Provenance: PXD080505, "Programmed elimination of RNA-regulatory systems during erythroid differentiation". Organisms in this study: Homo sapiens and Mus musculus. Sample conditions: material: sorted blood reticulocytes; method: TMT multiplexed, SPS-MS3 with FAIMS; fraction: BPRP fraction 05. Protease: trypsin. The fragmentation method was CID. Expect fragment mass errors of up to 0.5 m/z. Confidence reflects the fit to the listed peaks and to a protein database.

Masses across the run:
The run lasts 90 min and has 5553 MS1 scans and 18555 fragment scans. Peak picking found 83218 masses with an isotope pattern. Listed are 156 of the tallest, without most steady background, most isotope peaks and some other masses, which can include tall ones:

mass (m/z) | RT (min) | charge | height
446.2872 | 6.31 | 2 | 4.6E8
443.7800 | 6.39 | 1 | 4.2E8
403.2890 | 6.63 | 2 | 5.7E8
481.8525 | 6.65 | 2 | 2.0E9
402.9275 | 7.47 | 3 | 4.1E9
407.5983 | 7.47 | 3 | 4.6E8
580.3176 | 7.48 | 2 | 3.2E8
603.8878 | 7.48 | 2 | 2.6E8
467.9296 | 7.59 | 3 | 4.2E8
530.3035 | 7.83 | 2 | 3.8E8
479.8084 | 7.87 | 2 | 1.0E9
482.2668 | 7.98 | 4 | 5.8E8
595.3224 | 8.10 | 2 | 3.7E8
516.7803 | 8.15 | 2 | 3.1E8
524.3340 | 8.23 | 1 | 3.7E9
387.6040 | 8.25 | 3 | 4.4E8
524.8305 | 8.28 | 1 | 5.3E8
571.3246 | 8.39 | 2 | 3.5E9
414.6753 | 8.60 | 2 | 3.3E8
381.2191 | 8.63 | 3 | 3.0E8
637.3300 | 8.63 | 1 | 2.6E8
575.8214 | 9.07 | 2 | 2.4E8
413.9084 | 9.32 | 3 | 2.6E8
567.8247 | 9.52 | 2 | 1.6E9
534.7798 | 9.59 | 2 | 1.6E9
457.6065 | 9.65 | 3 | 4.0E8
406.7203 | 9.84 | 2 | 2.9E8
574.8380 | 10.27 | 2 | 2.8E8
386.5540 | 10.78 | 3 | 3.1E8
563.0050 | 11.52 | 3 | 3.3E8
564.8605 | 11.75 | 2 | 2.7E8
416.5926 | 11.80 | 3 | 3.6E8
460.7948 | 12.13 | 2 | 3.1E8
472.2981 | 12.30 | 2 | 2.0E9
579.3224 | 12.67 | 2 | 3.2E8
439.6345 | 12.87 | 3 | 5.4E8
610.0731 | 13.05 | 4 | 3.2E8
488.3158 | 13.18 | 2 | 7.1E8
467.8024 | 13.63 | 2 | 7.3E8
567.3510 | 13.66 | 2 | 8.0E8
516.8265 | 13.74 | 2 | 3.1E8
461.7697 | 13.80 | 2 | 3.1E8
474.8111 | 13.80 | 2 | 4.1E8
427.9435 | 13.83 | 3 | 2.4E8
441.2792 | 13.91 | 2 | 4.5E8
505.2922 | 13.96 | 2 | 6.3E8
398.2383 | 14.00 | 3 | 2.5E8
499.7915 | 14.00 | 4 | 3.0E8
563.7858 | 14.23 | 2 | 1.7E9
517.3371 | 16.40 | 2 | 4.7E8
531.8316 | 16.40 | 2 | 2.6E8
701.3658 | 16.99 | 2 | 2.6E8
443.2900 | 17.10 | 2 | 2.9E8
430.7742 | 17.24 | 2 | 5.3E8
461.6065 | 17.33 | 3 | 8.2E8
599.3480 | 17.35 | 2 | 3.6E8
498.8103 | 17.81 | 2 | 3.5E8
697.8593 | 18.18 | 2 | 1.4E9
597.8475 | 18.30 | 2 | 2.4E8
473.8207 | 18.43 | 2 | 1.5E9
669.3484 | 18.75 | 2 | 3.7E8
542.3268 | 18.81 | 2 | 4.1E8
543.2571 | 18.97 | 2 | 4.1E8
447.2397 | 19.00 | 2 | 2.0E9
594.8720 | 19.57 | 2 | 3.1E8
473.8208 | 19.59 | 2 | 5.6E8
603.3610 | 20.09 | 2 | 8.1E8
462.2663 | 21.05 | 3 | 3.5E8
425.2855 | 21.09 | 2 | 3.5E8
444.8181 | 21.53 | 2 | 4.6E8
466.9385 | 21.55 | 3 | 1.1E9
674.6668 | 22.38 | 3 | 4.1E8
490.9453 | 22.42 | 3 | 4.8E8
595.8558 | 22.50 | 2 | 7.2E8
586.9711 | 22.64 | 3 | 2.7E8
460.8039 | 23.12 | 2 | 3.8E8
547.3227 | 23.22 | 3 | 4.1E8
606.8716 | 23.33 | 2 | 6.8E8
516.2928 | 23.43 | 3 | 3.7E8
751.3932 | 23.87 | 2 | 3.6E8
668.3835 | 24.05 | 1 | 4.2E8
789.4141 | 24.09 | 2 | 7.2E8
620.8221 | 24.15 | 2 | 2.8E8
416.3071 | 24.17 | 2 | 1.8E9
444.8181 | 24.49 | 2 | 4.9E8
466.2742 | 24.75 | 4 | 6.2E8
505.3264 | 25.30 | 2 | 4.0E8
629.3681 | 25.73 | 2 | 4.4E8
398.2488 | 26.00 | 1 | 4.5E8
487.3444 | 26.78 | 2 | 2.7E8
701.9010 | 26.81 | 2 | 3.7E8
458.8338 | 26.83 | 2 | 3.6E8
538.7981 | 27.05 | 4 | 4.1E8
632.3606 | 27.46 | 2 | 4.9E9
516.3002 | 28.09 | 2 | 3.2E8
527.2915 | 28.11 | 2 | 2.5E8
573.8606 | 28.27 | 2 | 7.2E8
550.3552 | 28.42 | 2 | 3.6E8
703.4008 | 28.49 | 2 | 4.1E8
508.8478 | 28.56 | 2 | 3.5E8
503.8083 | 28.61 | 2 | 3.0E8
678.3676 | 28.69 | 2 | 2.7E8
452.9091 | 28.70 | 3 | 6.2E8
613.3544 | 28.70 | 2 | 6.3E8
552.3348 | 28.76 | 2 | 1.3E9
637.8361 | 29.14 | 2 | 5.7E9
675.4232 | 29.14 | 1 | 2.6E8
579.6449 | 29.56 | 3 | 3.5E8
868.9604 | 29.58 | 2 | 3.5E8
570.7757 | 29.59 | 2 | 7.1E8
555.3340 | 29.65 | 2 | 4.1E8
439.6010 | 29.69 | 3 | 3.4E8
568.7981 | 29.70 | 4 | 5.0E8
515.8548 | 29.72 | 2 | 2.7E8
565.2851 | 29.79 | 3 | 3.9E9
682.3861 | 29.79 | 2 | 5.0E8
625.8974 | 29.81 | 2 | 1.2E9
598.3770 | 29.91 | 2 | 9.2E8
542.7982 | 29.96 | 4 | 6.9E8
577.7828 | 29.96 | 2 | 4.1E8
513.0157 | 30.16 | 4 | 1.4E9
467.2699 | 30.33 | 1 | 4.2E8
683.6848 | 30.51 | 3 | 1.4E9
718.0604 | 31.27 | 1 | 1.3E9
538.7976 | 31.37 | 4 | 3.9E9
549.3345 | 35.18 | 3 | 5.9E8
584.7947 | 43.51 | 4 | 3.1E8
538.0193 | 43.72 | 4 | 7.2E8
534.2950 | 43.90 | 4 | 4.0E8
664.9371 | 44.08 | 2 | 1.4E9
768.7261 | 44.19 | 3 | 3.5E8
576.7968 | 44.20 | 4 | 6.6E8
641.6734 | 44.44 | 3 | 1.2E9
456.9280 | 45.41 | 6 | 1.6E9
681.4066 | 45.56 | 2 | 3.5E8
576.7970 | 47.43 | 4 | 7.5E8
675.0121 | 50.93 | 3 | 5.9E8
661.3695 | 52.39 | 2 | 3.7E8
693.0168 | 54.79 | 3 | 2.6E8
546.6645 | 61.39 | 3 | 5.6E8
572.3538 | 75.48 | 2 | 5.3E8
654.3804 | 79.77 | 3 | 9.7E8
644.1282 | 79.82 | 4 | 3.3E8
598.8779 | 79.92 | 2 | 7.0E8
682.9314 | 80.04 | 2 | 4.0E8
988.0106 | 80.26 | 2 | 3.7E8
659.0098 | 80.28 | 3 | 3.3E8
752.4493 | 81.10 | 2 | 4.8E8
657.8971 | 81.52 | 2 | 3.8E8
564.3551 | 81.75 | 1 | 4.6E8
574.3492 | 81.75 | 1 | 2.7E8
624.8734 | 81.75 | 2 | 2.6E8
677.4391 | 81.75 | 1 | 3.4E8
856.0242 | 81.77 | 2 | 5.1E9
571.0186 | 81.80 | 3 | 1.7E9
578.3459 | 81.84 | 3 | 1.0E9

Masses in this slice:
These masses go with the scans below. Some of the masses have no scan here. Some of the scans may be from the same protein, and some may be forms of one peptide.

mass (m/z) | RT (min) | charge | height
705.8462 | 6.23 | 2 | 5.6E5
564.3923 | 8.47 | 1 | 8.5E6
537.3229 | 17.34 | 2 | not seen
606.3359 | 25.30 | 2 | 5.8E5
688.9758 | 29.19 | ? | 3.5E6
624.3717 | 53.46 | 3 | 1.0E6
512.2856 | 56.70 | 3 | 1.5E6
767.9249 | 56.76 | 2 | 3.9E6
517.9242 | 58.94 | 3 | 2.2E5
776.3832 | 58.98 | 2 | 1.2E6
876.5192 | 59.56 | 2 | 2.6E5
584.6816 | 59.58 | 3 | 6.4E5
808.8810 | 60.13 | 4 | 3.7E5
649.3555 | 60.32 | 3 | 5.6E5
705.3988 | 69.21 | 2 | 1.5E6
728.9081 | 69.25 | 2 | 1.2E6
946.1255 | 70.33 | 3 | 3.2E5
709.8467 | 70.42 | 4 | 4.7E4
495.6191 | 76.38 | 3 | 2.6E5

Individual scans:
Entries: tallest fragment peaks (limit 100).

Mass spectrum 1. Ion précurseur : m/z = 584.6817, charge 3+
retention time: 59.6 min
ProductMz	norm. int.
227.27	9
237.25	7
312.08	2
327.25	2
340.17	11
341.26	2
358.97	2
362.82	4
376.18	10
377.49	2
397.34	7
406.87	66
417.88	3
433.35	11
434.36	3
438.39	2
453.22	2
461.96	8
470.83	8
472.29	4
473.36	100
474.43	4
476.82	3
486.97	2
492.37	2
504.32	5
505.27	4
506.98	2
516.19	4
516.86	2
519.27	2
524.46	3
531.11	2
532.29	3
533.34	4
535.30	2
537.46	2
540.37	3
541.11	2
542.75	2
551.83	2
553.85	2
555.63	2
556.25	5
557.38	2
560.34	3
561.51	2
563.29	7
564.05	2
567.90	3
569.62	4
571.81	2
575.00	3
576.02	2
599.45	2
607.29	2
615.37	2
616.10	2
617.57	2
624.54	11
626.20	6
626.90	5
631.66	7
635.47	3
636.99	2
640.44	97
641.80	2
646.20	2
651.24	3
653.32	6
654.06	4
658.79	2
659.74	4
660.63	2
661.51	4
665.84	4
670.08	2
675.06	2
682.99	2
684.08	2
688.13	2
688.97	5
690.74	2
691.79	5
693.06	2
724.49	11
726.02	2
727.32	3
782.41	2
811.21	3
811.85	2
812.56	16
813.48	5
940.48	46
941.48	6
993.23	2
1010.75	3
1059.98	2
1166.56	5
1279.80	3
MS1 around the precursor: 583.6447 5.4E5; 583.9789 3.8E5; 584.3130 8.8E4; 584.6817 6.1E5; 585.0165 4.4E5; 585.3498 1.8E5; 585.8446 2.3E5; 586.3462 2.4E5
Best candidate: [+229.1629]-PNVLASEPEIPK[+229.1629]
Conf.: firm, 99%
Next best: none found
From: Adenylate kinase 2, mitochondrial (Ak2, Q9WTP6)
Peak labels: 473.36 = y_2, 640.44 = b_10 2+, 940.48 = b_7, 812.56 = y_5, 724.49 = b_5, 376.18 = y_1, 470.83 = b_7 2+, 461.96 = b_7-H2O 2+, 653.32 = b_4, 813.48 = y_5 M+1, 1166.56 = b_9, 474.43 = y_2 M+1, 1279.80 = b_10, 540.37 = b_3, 519.27 = b_8 2+

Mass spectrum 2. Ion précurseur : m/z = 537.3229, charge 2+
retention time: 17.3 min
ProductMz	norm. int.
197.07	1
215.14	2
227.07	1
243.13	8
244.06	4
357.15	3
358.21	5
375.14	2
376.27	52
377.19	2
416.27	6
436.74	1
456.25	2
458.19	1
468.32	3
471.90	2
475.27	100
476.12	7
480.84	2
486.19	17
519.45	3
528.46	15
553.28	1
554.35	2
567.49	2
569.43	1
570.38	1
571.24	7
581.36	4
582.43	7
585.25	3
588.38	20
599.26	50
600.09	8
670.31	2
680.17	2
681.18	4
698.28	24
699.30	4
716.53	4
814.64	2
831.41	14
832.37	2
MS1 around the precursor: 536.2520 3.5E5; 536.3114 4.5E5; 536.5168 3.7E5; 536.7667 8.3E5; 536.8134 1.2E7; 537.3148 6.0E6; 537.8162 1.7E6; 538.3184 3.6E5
Best candidate: IEDQIVK[+229.1629]
Conf.: firm, 98%
Next best: none found
From: Insulin-degrading enzyme (Ide, Q9JHR7)
Peak labels: 475.27 = y_2, 376.27 = y_1, 599.26 = b_5, 698.28 = b_6, 588.38 = y_3, 486.19 = b_4, 528.46 = p-H2O 2+, 831.41 = y_5, 600.09 = b_5 M+1, 243.13 = b_2, 476.12 = y_2 M+1, 416.27 = y_5 2+, 716.53 = y_4, 699.30 = b_6 M+1, 581.36 = b_5-H2O, 468.32 = b_4-H2O, 480.84 = y_6 2+, 377.19 = y_1 M+1, 215.14 = a_2, 832.37 = y_5 M+1

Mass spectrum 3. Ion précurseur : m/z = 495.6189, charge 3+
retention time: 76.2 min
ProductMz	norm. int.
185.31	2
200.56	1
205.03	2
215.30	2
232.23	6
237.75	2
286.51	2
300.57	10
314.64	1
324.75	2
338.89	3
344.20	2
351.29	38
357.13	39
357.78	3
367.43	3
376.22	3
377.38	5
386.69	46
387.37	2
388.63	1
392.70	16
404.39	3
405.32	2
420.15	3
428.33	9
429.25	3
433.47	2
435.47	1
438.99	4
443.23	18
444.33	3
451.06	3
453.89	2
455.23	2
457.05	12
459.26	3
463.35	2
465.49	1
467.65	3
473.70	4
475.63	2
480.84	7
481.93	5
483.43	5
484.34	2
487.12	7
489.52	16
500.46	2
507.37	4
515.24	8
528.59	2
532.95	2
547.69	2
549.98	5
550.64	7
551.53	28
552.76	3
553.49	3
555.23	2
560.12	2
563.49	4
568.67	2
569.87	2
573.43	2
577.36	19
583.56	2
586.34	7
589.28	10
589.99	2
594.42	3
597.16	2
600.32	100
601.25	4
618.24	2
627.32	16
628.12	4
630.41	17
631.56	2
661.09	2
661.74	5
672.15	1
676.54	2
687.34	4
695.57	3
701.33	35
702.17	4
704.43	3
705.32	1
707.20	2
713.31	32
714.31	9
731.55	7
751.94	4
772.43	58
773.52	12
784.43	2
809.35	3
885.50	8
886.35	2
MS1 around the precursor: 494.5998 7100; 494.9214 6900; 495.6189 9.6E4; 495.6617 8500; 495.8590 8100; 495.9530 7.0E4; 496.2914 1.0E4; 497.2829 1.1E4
Best candidate: [+229.1629]-FPVGAALLT[-18.0106]GDGR
Conf.: fair, 80%
Next best: [+229.1629]-FPVGAALLTGD[-18.0106]GR (speculative, 5%)
These differ only in where the modification sits.
From: Cytidine deaminase (Cda, P56389)
Peak labels under the best match: 600.32 = y_6, 772.43 = b_6, 386.69 = b_6 2+, 357.13 = y_7 2+, 351.29 = b_5 2+, 701.33 = b_5, 713.31 = y_7, 443.23 = b_7 2+, 630.41 = b_4, 392.70 = y_8 2+, 627.32 = b_11 2+, 489.52 = p-H2O 3+, 773.52 = b_6 M+1, 457.05 = y_10 2+, 300.57 = y_6 2+, 428.33 = y_9 2+, 714.31 = y_7 M+1, 885.50 = b_7, 487.12 = y_5, 702.17 = b_5 M+1, 601.25 = y_6 M+1, 573.43 = b_3, 886.35 = b_7 M+1, 631.56 = b_4 M+1

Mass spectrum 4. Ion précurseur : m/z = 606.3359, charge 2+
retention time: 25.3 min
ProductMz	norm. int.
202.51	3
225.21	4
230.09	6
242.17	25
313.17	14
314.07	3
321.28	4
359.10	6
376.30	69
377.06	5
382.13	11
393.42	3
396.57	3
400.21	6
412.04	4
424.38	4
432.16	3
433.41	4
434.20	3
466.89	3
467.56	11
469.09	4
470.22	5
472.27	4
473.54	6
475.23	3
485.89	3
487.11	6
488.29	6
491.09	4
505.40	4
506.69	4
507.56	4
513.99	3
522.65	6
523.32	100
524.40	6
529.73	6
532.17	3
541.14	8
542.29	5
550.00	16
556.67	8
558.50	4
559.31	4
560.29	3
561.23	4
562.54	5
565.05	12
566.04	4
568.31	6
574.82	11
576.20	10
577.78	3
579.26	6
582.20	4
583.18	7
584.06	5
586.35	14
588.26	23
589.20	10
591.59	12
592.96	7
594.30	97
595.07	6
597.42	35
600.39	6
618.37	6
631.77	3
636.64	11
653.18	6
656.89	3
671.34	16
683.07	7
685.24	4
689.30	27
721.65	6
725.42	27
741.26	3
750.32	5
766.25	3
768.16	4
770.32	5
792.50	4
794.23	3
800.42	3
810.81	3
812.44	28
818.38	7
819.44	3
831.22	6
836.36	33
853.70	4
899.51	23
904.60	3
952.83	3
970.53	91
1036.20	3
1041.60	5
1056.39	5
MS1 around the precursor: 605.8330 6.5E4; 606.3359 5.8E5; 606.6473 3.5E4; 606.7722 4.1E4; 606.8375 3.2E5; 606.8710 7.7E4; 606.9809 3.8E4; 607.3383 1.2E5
Best candidate: IQASSMAFK[+229.1629]
Conf.: firm, 99%
Next best: none found
From: Transgelin-2 (Tagln2, Q9WVA4)
Peak labels: 523.32 = y_2, 594.30 = y_3, 970.53 = y_7, 376.30 = y_1, 597.42 = p-H2O 2+, 836.36 = b_8, 812.44 = y_5, 689.30 = b_7, 725.42 = y_4, 242.17 = b_2, 899.51 = y_6, 671.34 = b_7-H2O, 550.00 = y_8 2+, 313.17 = b_3, 382.13 = b_4-H2O, 818.38 = b_8-H2O, 400.21 = b_4, 524.40 = y_2 M+1, 618.37 = b_6, 470.22 = b_5-NH3

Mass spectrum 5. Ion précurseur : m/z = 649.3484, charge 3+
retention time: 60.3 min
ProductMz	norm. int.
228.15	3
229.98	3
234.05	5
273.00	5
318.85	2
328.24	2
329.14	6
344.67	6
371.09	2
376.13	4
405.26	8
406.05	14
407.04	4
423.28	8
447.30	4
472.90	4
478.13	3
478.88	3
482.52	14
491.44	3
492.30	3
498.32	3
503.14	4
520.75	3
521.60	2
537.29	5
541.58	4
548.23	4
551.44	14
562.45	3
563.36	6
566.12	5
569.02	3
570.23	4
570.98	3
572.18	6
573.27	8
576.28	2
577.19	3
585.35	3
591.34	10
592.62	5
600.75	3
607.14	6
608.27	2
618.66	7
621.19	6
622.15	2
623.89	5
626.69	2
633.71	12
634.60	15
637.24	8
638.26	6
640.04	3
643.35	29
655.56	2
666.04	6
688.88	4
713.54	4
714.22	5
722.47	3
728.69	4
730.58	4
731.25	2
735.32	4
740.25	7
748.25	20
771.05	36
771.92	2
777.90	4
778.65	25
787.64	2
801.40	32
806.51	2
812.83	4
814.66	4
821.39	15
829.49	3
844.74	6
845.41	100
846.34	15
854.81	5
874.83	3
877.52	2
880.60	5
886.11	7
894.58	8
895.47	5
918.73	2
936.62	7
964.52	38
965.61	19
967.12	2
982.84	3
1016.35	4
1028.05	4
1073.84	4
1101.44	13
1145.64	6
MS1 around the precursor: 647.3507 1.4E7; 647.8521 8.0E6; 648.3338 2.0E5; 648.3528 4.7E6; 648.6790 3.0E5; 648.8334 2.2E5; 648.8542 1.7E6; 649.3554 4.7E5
Best candidate: [+229.1629]-FLTPIYHPNIDSSGR
Conf.: firm, 99%
Next best: none found
From: Ubiquitin-conjugating enzyme E2 T (Ube2t, Q9CQ37)
Peak labels: 845.41 = y_8, 964.52 = b_6, 771.05 = b_11 2+, 801.40 = b_5, 643.35 = p-H2O 3+, 748.25 = y_7, 965.61 = b_6 M+1, 846.34 = y_8 M+1, 406.05 = y_4, 551.44 = b_7 2+, 1101.44 = b_7, 591.34 = b_3, 407.04 = y_4 M+1

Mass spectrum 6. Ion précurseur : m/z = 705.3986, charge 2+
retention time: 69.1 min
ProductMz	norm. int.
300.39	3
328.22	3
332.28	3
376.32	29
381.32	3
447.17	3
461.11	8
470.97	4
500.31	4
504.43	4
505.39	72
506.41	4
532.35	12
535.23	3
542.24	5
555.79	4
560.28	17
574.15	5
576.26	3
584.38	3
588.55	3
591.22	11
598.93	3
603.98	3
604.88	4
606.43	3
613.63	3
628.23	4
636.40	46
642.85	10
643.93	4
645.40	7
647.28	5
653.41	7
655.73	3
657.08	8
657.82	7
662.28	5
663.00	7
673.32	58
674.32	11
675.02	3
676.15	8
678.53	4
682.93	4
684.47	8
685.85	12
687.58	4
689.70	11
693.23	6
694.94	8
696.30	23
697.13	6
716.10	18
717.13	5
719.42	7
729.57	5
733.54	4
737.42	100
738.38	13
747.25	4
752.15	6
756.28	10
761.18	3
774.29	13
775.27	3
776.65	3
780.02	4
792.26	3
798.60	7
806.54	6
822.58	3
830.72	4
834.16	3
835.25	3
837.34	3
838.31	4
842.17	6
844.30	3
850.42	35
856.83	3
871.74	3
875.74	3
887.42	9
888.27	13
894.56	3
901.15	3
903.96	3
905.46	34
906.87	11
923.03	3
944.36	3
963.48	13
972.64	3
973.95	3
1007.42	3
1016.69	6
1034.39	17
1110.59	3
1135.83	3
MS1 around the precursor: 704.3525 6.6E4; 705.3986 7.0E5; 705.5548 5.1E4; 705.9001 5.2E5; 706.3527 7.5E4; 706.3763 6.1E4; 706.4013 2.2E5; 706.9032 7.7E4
Best candidate: VEAFLITMEK[+229.1629]
Conf.: firm, 99%
Next best: none found
From: Insulin-degrading enzyme (Ide, Q9JHR7)
Peak labels: 737.42 = y_4, 505.39 = y_2, 673.32 = b_6, 636.40 = y_3, 850.42 = y_5, 905.46 = b_8, 376.32 = y_1, 696.30 = p-H2O 2+, 1034.39 = b_9, 560.28 = b_5, 963.48 = y_6, 774.29 = b_7, 738.38 = y_4 M+1, 532.35 = a_5, 674.32 = b_6 M+1, 591.22 = y_8 2+, 756.28 = b_7-H2O, 887.42 = b_8-H2O, 542.24 = b_5-H2O, 506.41 = y_2 M+1, 775.27 = b_7 M+1, 447.17 = b_4, 1110.59 = y_7

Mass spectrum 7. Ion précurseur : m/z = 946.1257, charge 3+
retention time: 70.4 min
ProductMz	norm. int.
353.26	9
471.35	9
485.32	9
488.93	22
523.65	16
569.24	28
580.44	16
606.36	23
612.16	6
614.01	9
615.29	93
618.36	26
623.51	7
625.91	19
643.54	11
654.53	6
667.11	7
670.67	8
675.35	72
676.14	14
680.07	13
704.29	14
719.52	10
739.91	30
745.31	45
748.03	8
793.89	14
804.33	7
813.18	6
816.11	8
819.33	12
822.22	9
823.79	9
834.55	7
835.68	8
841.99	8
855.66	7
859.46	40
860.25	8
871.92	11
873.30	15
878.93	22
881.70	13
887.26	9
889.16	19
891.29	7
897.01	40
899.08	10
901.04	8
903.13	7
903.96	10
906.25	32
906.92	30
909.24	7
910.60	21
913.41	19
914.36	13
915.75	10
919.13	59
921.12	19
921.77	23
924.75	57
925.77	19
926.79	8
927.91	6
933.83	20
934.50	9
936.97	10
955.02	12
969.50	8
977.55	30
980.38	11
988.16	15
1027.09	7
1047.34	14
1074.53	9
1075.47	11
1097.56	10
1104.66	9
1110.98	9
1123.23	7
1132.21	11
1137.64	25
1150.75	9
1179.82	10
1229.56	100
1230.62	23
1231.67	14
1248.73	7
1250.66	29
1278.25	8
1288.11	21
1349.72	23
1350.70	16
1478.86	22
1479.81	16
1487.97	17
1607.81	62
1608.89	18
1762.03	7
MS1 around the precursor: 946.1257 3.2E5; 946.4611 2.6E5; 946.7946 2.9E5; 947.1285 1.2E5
Best candidate: [+229.1629]-QIFC[+57.0215]QAC[+57.0215]LVEEPGSENPC[+57.0215]LISR
Conf.: firm, 99%
Next best: none found
From: E3 ubiquitin-protein ligase UBR1 (Ubr1, O70481)
Peak labels: 1229.56 = y_11, 615.29 = y_11 2+, 675.35 = b_9 2+, 1607.81 = b_11, 924.75 = b_14 2+, 745.31 = y_6, 859.46 = y_7, 906.25 = b_5, 977.55 = b_6, 1250.66 = b_8, 618.36 = b_3, 1137.64 = b_7, 1349.72 = b_9, 1230.62 = y_11 M+1, 1478.86 = b_10, 1288.11 = b_20 2+, 1608.89 = b_11 M+1, 1479.81 = b_10 M+1, 1350.70 = b_9 M+1, 793.89 = y_14 2+, 881.70 = b_13 2+, 680.07 = y_12 2+, 1075.47 = y_9, 471.35 = b_2, 1762.03 = b_13, 804.33 = b_11 2+

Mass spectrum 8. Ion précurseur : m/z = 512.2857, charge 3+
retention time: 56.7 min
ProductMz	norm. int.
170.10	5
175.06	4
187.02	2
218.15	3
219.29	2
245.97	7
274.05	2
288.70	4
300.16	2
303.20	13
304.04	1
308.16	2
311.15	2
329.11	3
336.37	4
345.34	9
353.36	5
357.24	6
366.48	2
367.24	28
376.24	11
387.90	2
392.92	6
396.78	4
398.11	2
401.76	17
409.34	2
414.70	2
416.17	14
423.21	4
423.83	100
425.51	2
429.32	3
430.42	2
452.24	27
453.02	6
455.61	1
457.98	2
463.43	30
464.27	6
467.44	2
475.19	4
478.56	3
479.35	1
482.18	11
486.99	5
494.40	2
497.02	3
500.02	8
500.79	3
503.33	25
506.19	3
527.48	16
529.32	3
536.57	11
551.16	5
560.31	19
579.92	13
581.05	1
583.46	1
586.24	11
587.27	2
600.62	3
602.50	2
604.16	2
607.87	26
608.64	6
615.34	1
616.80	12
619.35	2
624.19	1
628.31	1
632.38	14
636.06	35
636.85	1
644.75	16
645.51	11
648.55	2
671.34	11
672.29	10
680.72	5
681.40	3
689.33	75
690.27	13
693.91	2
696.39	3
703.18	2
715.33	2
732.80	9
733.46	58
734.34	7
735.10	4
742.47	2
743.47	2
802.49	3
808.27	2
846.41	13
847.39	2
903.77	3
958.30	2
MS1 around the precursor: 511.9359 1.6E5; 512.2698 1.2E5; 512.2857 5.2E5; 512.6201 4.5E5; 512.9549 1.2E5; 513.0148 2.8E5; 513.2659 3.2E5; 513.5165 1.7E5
Best candidate: [+229.1629]-EAVGFLGESLQR
Conf.: firm, 99%
Next best: none found
From: FRY like transcription coactivator (Fryl, F8VQ05)
Peak labels: 423.83 = b_6 2+, 689.33 = y_6, 733.46 = b_5, 367.24 = b_5 2+, 452.24 = b_7 2+, 607.87 = b_10-H2O 2+, 503.33 = y_4, 560.31 = b_9 2+, 401.76 = y_7 2+, 416.17 = y_3, 632.38 = y_5, 846.41 = b_6, 303.20 = y_2, 690.27 = y_6 M+1, 579.92 = y_11-H2O 2+, 616.80 = b_10 2+, 671.34 = y_6-H2O, 586.24 = b_4, 345.34 = y_6 2+, 734.34 = b_5 M+1, 175.06 = y_1, 802.49 = y_7, 529.32 = b_3, 847.39 = b_6 M+1, 587.27 = b_4 M+1

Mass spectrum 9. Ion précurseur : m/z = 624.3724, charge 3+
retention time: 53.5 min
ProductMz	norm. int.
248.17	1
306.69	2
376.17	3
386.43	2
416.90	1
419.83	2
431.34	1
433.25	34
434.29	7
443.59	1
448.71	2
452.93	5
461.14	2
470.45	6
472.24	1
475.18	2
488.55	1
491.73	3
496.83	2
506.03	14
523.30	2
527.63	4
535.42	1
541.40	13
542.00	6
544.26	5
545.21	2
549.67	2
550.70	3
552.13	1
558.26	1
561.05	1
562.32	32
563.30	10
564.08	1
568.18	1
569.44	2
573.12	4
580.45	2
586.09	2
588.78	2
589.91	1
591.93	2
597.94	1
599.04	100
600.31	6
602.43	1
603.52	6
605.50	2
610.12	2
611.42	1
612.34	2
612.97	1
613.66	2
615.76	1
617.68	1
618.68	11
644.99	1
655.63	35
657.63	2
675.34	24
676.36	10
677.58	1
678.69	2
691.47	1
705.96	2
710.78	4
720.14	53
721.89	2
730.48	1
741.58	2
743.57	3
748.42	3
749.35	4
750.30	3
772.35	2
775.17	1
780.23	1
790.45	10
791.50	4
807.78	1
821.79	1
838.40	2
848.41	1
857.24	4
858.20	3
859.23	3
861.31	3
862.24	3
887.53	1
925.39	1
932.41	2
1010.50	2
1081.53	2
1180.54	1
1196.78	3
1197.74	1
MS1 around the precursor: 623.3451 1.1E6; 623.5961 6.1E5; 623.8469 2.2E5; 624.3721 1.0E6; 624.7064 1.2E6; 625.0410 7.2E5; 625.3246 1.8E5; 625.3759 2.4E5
Best candidate: [+229.1629]-RPELLTAADLEGK[+229.1629]
Conf.: firm, 99%
Next best: none found
From: Protein arginine N-methyltransferase 7 (Prmt7, Q922X9)
Peak labels: 599.04 = b_9 2+, 720.14 = b_11 2+, 655.63 = b_10 2+, 433.25 = y_2, 562.32 = y_3, 675.34 = y_4, 506.03 = b_7 2+, 541.40 = b_8 2+, 618.68 = p-H2O 3+, 676.36 = y_4 M+1, 790.45 = y_5, 563.30 = y_3 M+1, 434.29 = y_2 M+1, 470.45 = b_6 2+, 544.26 = y_3-H2O, 791.50 = y_5 M+1, 1196.78 = b_9, 861.31 = y_6, 376.17 = y_1, 743.57 = y_12 2+, 748.42 = b_12 2+, 419.83 = b_5 2+, 545.21 = y_3-H2O M+1, 1010.50 = b_7, 772.35 = y_5-H2O, 306.69 = b_3 2+, 1197.74 = b_9 M+1

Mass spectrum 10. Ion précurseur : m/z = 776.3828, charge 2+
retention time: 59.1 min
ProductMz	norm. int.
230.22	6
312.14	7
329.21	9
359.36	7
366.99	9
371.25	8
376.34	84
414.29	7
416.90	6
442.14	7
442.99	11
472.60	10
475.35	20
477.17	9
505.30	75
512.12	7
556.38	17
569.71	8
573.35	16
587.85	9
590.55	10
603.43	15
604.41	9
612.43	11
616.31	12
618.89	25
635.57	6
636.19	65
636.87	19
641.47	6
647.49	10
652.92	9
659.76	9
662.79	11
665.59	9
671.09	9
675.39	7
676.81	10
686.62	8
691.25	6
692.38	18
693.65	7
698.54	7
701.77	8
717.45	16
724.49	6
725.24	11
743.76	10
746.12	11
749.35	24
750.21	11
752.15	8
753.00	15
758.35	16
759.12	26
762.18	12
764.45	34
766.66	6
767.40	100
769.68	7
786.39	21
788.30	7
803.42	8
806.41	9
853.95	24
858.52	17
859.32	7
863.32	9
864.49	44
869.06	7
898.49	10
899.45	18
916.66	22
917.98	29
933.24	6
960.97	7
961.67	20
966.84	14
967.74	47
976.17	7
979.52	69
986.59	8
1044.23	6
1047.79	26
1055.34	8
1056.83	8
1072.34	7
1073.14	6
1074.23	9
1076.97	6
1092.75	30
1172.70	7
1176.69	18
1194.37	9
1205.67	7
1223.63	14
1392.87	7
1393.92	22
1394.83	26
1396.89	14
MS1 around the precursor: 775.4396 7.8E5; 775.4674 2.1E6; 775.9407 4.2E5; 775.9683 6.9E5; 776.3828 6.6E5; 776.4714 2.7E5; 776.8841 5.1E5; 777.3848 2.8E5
Best candidate: QAEMLDDLMEK[+229.1629]
Conf.: firm, 99%
Next best: none found
From: Adenylate kinase 2, mitochondrial (Ak2, Q9WTP6)
Peak labels: 767.40 = p-H2O 2+, 376.34 = y_1, 505.30 = y_2, 979.52 = y_6, 636.19 = y_3, 864.49 = y_5, 1092.75 = y_7, 749.35 = y_4, 786.39 = b_7-NH3, 1176.69 = b_10, 899.45 = b_8-NH3, 556.38 = b_5-NH3, 573.35 = b_5, 1223.63 = y_8, 612.43 = y_8 2+, 750.21 = y_4 M+1, 898.49 = b_8-H2O, 329.21 = b_3, 803.42 = b_7, 442.14 = b_4-H2O, 359.36 = y_1-NH3, 1205.67 = y_8-H2O, 312.14 = b_3-NH3

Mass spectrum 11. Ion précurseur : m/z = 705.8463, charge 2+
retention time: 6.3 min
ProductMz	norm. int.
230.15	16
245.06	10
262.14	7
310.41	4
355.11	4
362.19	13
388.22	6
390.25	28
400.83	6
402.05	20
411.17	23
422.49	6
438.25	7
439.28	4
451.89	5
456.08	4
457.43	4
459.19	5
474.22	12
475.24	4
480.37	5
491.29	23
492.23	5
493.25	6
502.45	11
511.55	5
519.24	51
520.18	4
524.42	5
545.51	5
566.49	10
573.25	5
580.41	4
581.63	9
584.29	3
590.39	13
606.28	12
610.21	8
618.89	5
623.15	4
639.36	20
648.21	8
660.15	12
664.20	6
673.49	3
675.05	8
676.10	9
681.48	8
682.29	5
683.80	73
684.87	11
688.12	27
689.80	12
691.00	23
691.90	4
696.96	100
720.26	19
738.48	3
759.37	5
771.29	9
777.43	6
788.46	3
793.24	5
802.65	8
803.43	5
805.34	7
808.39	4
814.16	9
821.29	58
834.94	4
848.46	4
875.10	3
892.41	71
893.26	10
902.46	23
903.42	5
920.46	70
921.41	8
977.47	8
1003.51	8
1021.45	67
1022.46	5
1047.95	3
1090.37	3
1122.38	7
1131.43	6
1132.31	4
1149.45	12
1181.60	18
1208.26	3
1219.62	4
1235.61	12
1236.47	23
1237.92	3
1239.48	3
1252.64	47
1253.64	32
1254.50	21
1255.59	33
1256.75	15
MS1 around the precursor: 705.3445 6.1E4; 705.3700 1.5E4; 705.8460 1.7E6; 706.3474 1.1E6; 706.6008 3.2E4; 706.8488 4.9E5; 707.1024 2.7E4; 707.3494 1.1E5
Best candidate: [+229.1629]-C[+57.0215]ESNTVTQSR
Conf.: firm, 99%
Next best: none found
From: FRY like transcription coactivator (Fryl, F8VQ05)
Peak labels: 696.96 = p-H2O 2+, 892.41 = y_8, 920.46 = b_6, 1021.45 = y_9, 821.29 = b_5, 519.24 = b_2, 390.25 = y_3 or b_1, 1236.47 = b_9, 491.29 = y_4 or a_2, 902.46 = b_6-H2O, 720.26 = b_4, 590.39 = y_5, 362.19 = a_1, 606.28 = b_3, 474.22 = y_4-NH3, 1149.45 = b_8, 893.26 = y_8 M+1, 245.06 = y_2-NH3, 921.41 = b_6 M+1, 805.34 = y_7, 262.14 = y_2, 1131.43 = b_8-H2O, 573.25 = y_5-NH3, 1022.46 = y_9 M+1, 520.18 = b_2 M+1, 475.24 = y_4-NH3 M+1, 1132.31 = b_8-H2O M+1, 788.46 = y_7-NH3

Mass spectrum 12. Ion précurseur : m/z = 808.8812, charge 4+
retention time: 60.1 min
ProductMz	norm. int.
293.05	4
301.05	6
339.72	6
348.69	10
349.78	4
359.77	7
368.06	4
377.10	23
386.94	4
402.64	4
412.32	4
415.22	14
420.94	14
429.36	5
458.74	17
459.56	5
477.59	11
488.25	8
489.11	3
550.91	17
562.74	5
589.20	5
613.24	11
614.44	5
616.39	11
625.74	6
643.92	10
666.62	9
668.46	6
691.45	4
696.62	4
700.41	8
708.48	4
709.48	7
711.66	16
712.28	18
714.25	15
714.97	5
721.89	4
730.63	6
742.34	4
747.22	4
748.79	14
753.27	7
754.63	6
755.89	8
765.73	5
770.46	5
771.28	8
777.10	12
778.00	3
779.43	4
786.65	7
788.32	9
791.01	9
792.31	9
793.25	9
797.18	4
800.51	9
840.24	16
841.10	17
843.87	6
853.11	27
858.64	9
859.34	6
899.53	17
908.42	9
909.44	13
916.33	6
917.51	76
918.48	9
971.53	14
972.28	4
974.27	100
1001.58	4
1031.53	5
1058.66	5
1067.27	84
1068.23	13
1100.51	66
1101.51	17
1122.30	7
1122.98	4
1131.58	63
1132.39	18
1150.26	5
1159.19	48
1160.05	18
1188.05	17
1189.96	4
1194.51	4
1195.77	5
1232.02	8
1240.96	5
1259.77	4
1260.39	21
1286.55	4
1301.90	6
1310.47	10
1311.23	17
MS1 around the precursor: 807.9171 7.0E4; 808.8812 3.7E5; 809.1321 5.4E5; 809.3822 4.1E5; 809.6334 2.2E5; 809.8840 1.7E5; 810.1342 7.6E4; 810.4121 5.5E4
Best candidate: [+229.1629]-ANPTTGSLEWLEEDEHYDYHQEIAR
Conf.: firm, 99%
Next best: none found
From: Protein arginine N-methyltransferase 7 (Prmt7, Q922X9)
Peak labels: 974.27 = y_15 2+, 1067.27 = y_16 2+, 917.51 = y_14 2+, 1100.51 = b_9, 1131.58 = y_17 2+, 1159.19 = b_18 2+, 853.11 = y_13 2+, 1260.39 = y_20 2+, 1188.05 = y_18 2+, 458.74 = y_7 2+, 714.25 = b_5, 415.22 = b_2, 971.53 = b_8, 613.24 = b_4, 616.39 = y_5, 1310.47 = y_21 2+, 788.32 = y_12 2+, 755.89 = b_12-H2O 2+, 771.28 = b_6, 488.25 = y_4, 916.33 = y_7, 301.05 = b_1, 1031.53 = y_8, 614.44 = b_4 M+1, 1286.55 = b_10, 1194.51 = y_9

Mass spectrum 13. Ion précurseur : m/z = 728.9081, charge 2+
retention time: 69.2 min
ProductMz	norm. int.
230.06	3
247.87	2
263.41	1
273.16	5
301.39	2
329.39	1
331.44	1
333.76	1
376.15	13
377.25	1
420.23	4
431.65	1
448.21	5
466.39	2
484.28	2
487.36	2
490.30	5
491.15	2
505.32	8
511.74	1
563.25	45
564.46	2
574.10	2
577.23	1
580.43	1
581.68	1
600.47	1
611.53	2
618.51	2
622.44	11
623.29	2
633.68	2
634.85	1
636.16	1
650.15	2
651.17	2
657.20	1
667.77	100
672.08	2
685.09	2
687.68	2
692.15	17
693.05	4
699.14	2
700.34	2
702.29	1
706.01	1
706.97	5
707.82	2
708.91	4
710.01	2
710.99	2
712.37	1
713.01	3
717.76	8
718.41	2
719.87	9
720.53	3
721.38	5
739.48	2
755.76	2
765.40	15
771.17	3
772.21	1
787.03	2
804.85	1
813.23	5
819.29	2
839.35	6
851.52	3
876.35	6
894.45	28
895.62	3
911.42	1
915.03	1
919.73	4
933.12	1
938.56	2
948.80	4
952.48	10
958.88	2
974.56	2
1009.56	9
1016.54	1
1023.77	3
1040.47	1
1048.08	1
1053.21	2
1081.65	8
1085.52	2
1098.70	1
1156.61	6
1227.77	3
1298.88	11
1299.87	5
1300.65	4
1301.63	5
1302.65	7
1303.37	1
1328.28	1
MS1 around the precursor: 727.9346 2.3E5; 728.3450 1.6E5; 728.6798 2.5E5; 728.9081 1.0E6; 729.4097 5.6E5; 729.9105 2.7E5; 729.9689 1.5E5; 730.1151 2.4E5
Best candidate: [+229.1629]-AFDEFLEK[+229.1629]
Conf.: firm, 99%
Next best: none found
From: Tumor necrosis factor alpha-induced protein 2 (Tnfaip2, Q61333)
Peak labels: 563.25 = b_3, 894.45 = y_5, 692.15 = b_4, 765.40 = y_4, 376.15 = y_1, 952.48 = b_6, 1009.56 = y_6, 719.87 = p-H2O 2+, 1081.65 = b_7, 505.32 = y_2 or y_6 2+, 876.35 = y_5-H2O, 839.35 = b_5, 1156.61 = y_7, 273.16 = a_1, 448.21 = b_2, 420.23 = a_2, 693.05 = b_4 M+1, 895.62 = y_5 M+1, 377.25 = y_1 M+1

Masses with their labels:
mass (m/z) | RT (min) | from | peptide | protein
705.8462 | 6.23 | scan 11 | [+229.1629]-C[+57.0215]ESNTVTQSR | Fryl
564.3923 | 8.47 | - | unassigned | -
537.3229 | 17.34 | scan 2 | IEDQIVK[+229.1629] | Ide
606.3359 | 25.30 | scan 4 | IQASSMAFK[+229.1629] | Tagln2
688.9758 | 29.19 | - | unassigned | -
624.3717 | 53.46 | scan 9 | [+229.1629]-RPELLTAADLEGK[+229.1629] | Prmt7
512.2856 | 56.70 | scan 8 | [+229.1629]-EAVGFLGESLQR | Fryl
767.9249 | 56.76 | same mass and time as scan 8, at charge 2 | [+229.1629]-EAVGFLGESLQR | Fryl
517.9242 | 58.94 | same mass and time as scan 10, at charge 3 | QAEMLDDLMEK[+229.1629] | Ak2
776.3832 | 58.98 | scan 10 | QAEMLDDLMEK[+229.1629] | Ak2
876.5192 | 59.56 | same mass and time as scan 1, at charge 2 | [+229.1629]-PNVLASEPEIPK[+229.1629] | Ak2
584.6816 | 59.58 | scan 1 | [+229.1629]-PNVLASEPEIPK[+229.1629] | Ak2
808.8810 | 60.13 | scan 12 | [+229.1629]-ANPTTGSLEWLEEDEHYDYHQEIAR | Prmt7
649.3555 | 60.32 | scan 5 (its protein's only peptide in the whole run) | [+229.1629]-FLTPIYHPNIDSSGR | Ube2t (rests on one peptide)
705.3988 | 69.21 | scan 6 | VEAFLITMEK[+229.1629] | Ide
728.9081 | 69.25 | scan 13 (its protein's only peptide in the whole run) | [+229.1629]-AFDEFLEK[+229.1629] | Tnfaip2 (rests on one peptide)
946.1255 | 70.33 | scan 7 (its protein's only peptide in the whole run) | [+229.1629]-QIFC[+57.0215]QAC[+57.0215]LVEEPGSENPC[+57.0215]LISR | Ubr1 (rests on one peptide)
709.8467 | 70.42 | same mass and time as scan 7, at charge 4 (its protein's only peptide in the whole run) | [+229.1629]-QIFC[+57.0215]QAC[+57.0215]LVEEPGSENPC[+57.0215]LISR | Ubr1 (rests on one peptide)
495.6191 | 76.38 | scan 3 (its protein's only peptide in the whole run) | [+229.1629]-FPVGAALLT[-18.0106]GDGR (site uncertain) | Cda (rests on one peptide)

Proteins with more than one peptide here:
- Scans 1 and 10: 2 peptides of Adenylate kinase 2, mitochondrial (Ak2, Q9WTP6). These scans cover residues 3-14 and 107-117 of its 239 residues.
- Scans 2 and 6: 2 peptides of Insulin-degrading enzyme (Ide, Q9JHR7). These scans cover residues 50-56 and 863-872 of its 1019 residues.
- Scans 8 and 11: 2 peptides of FRY like transcription coactivator (Fryl, F8VQ05). These scans cover residues 372-381 and 2727-2738 of its 3007 residues.
- Scans 9 and 12: 2 peptides of Protein arginine N-methyltransferase 7 (Prmt7, Q922X9). These scans cover residues 8-32 and 458-470 of its 692 residues.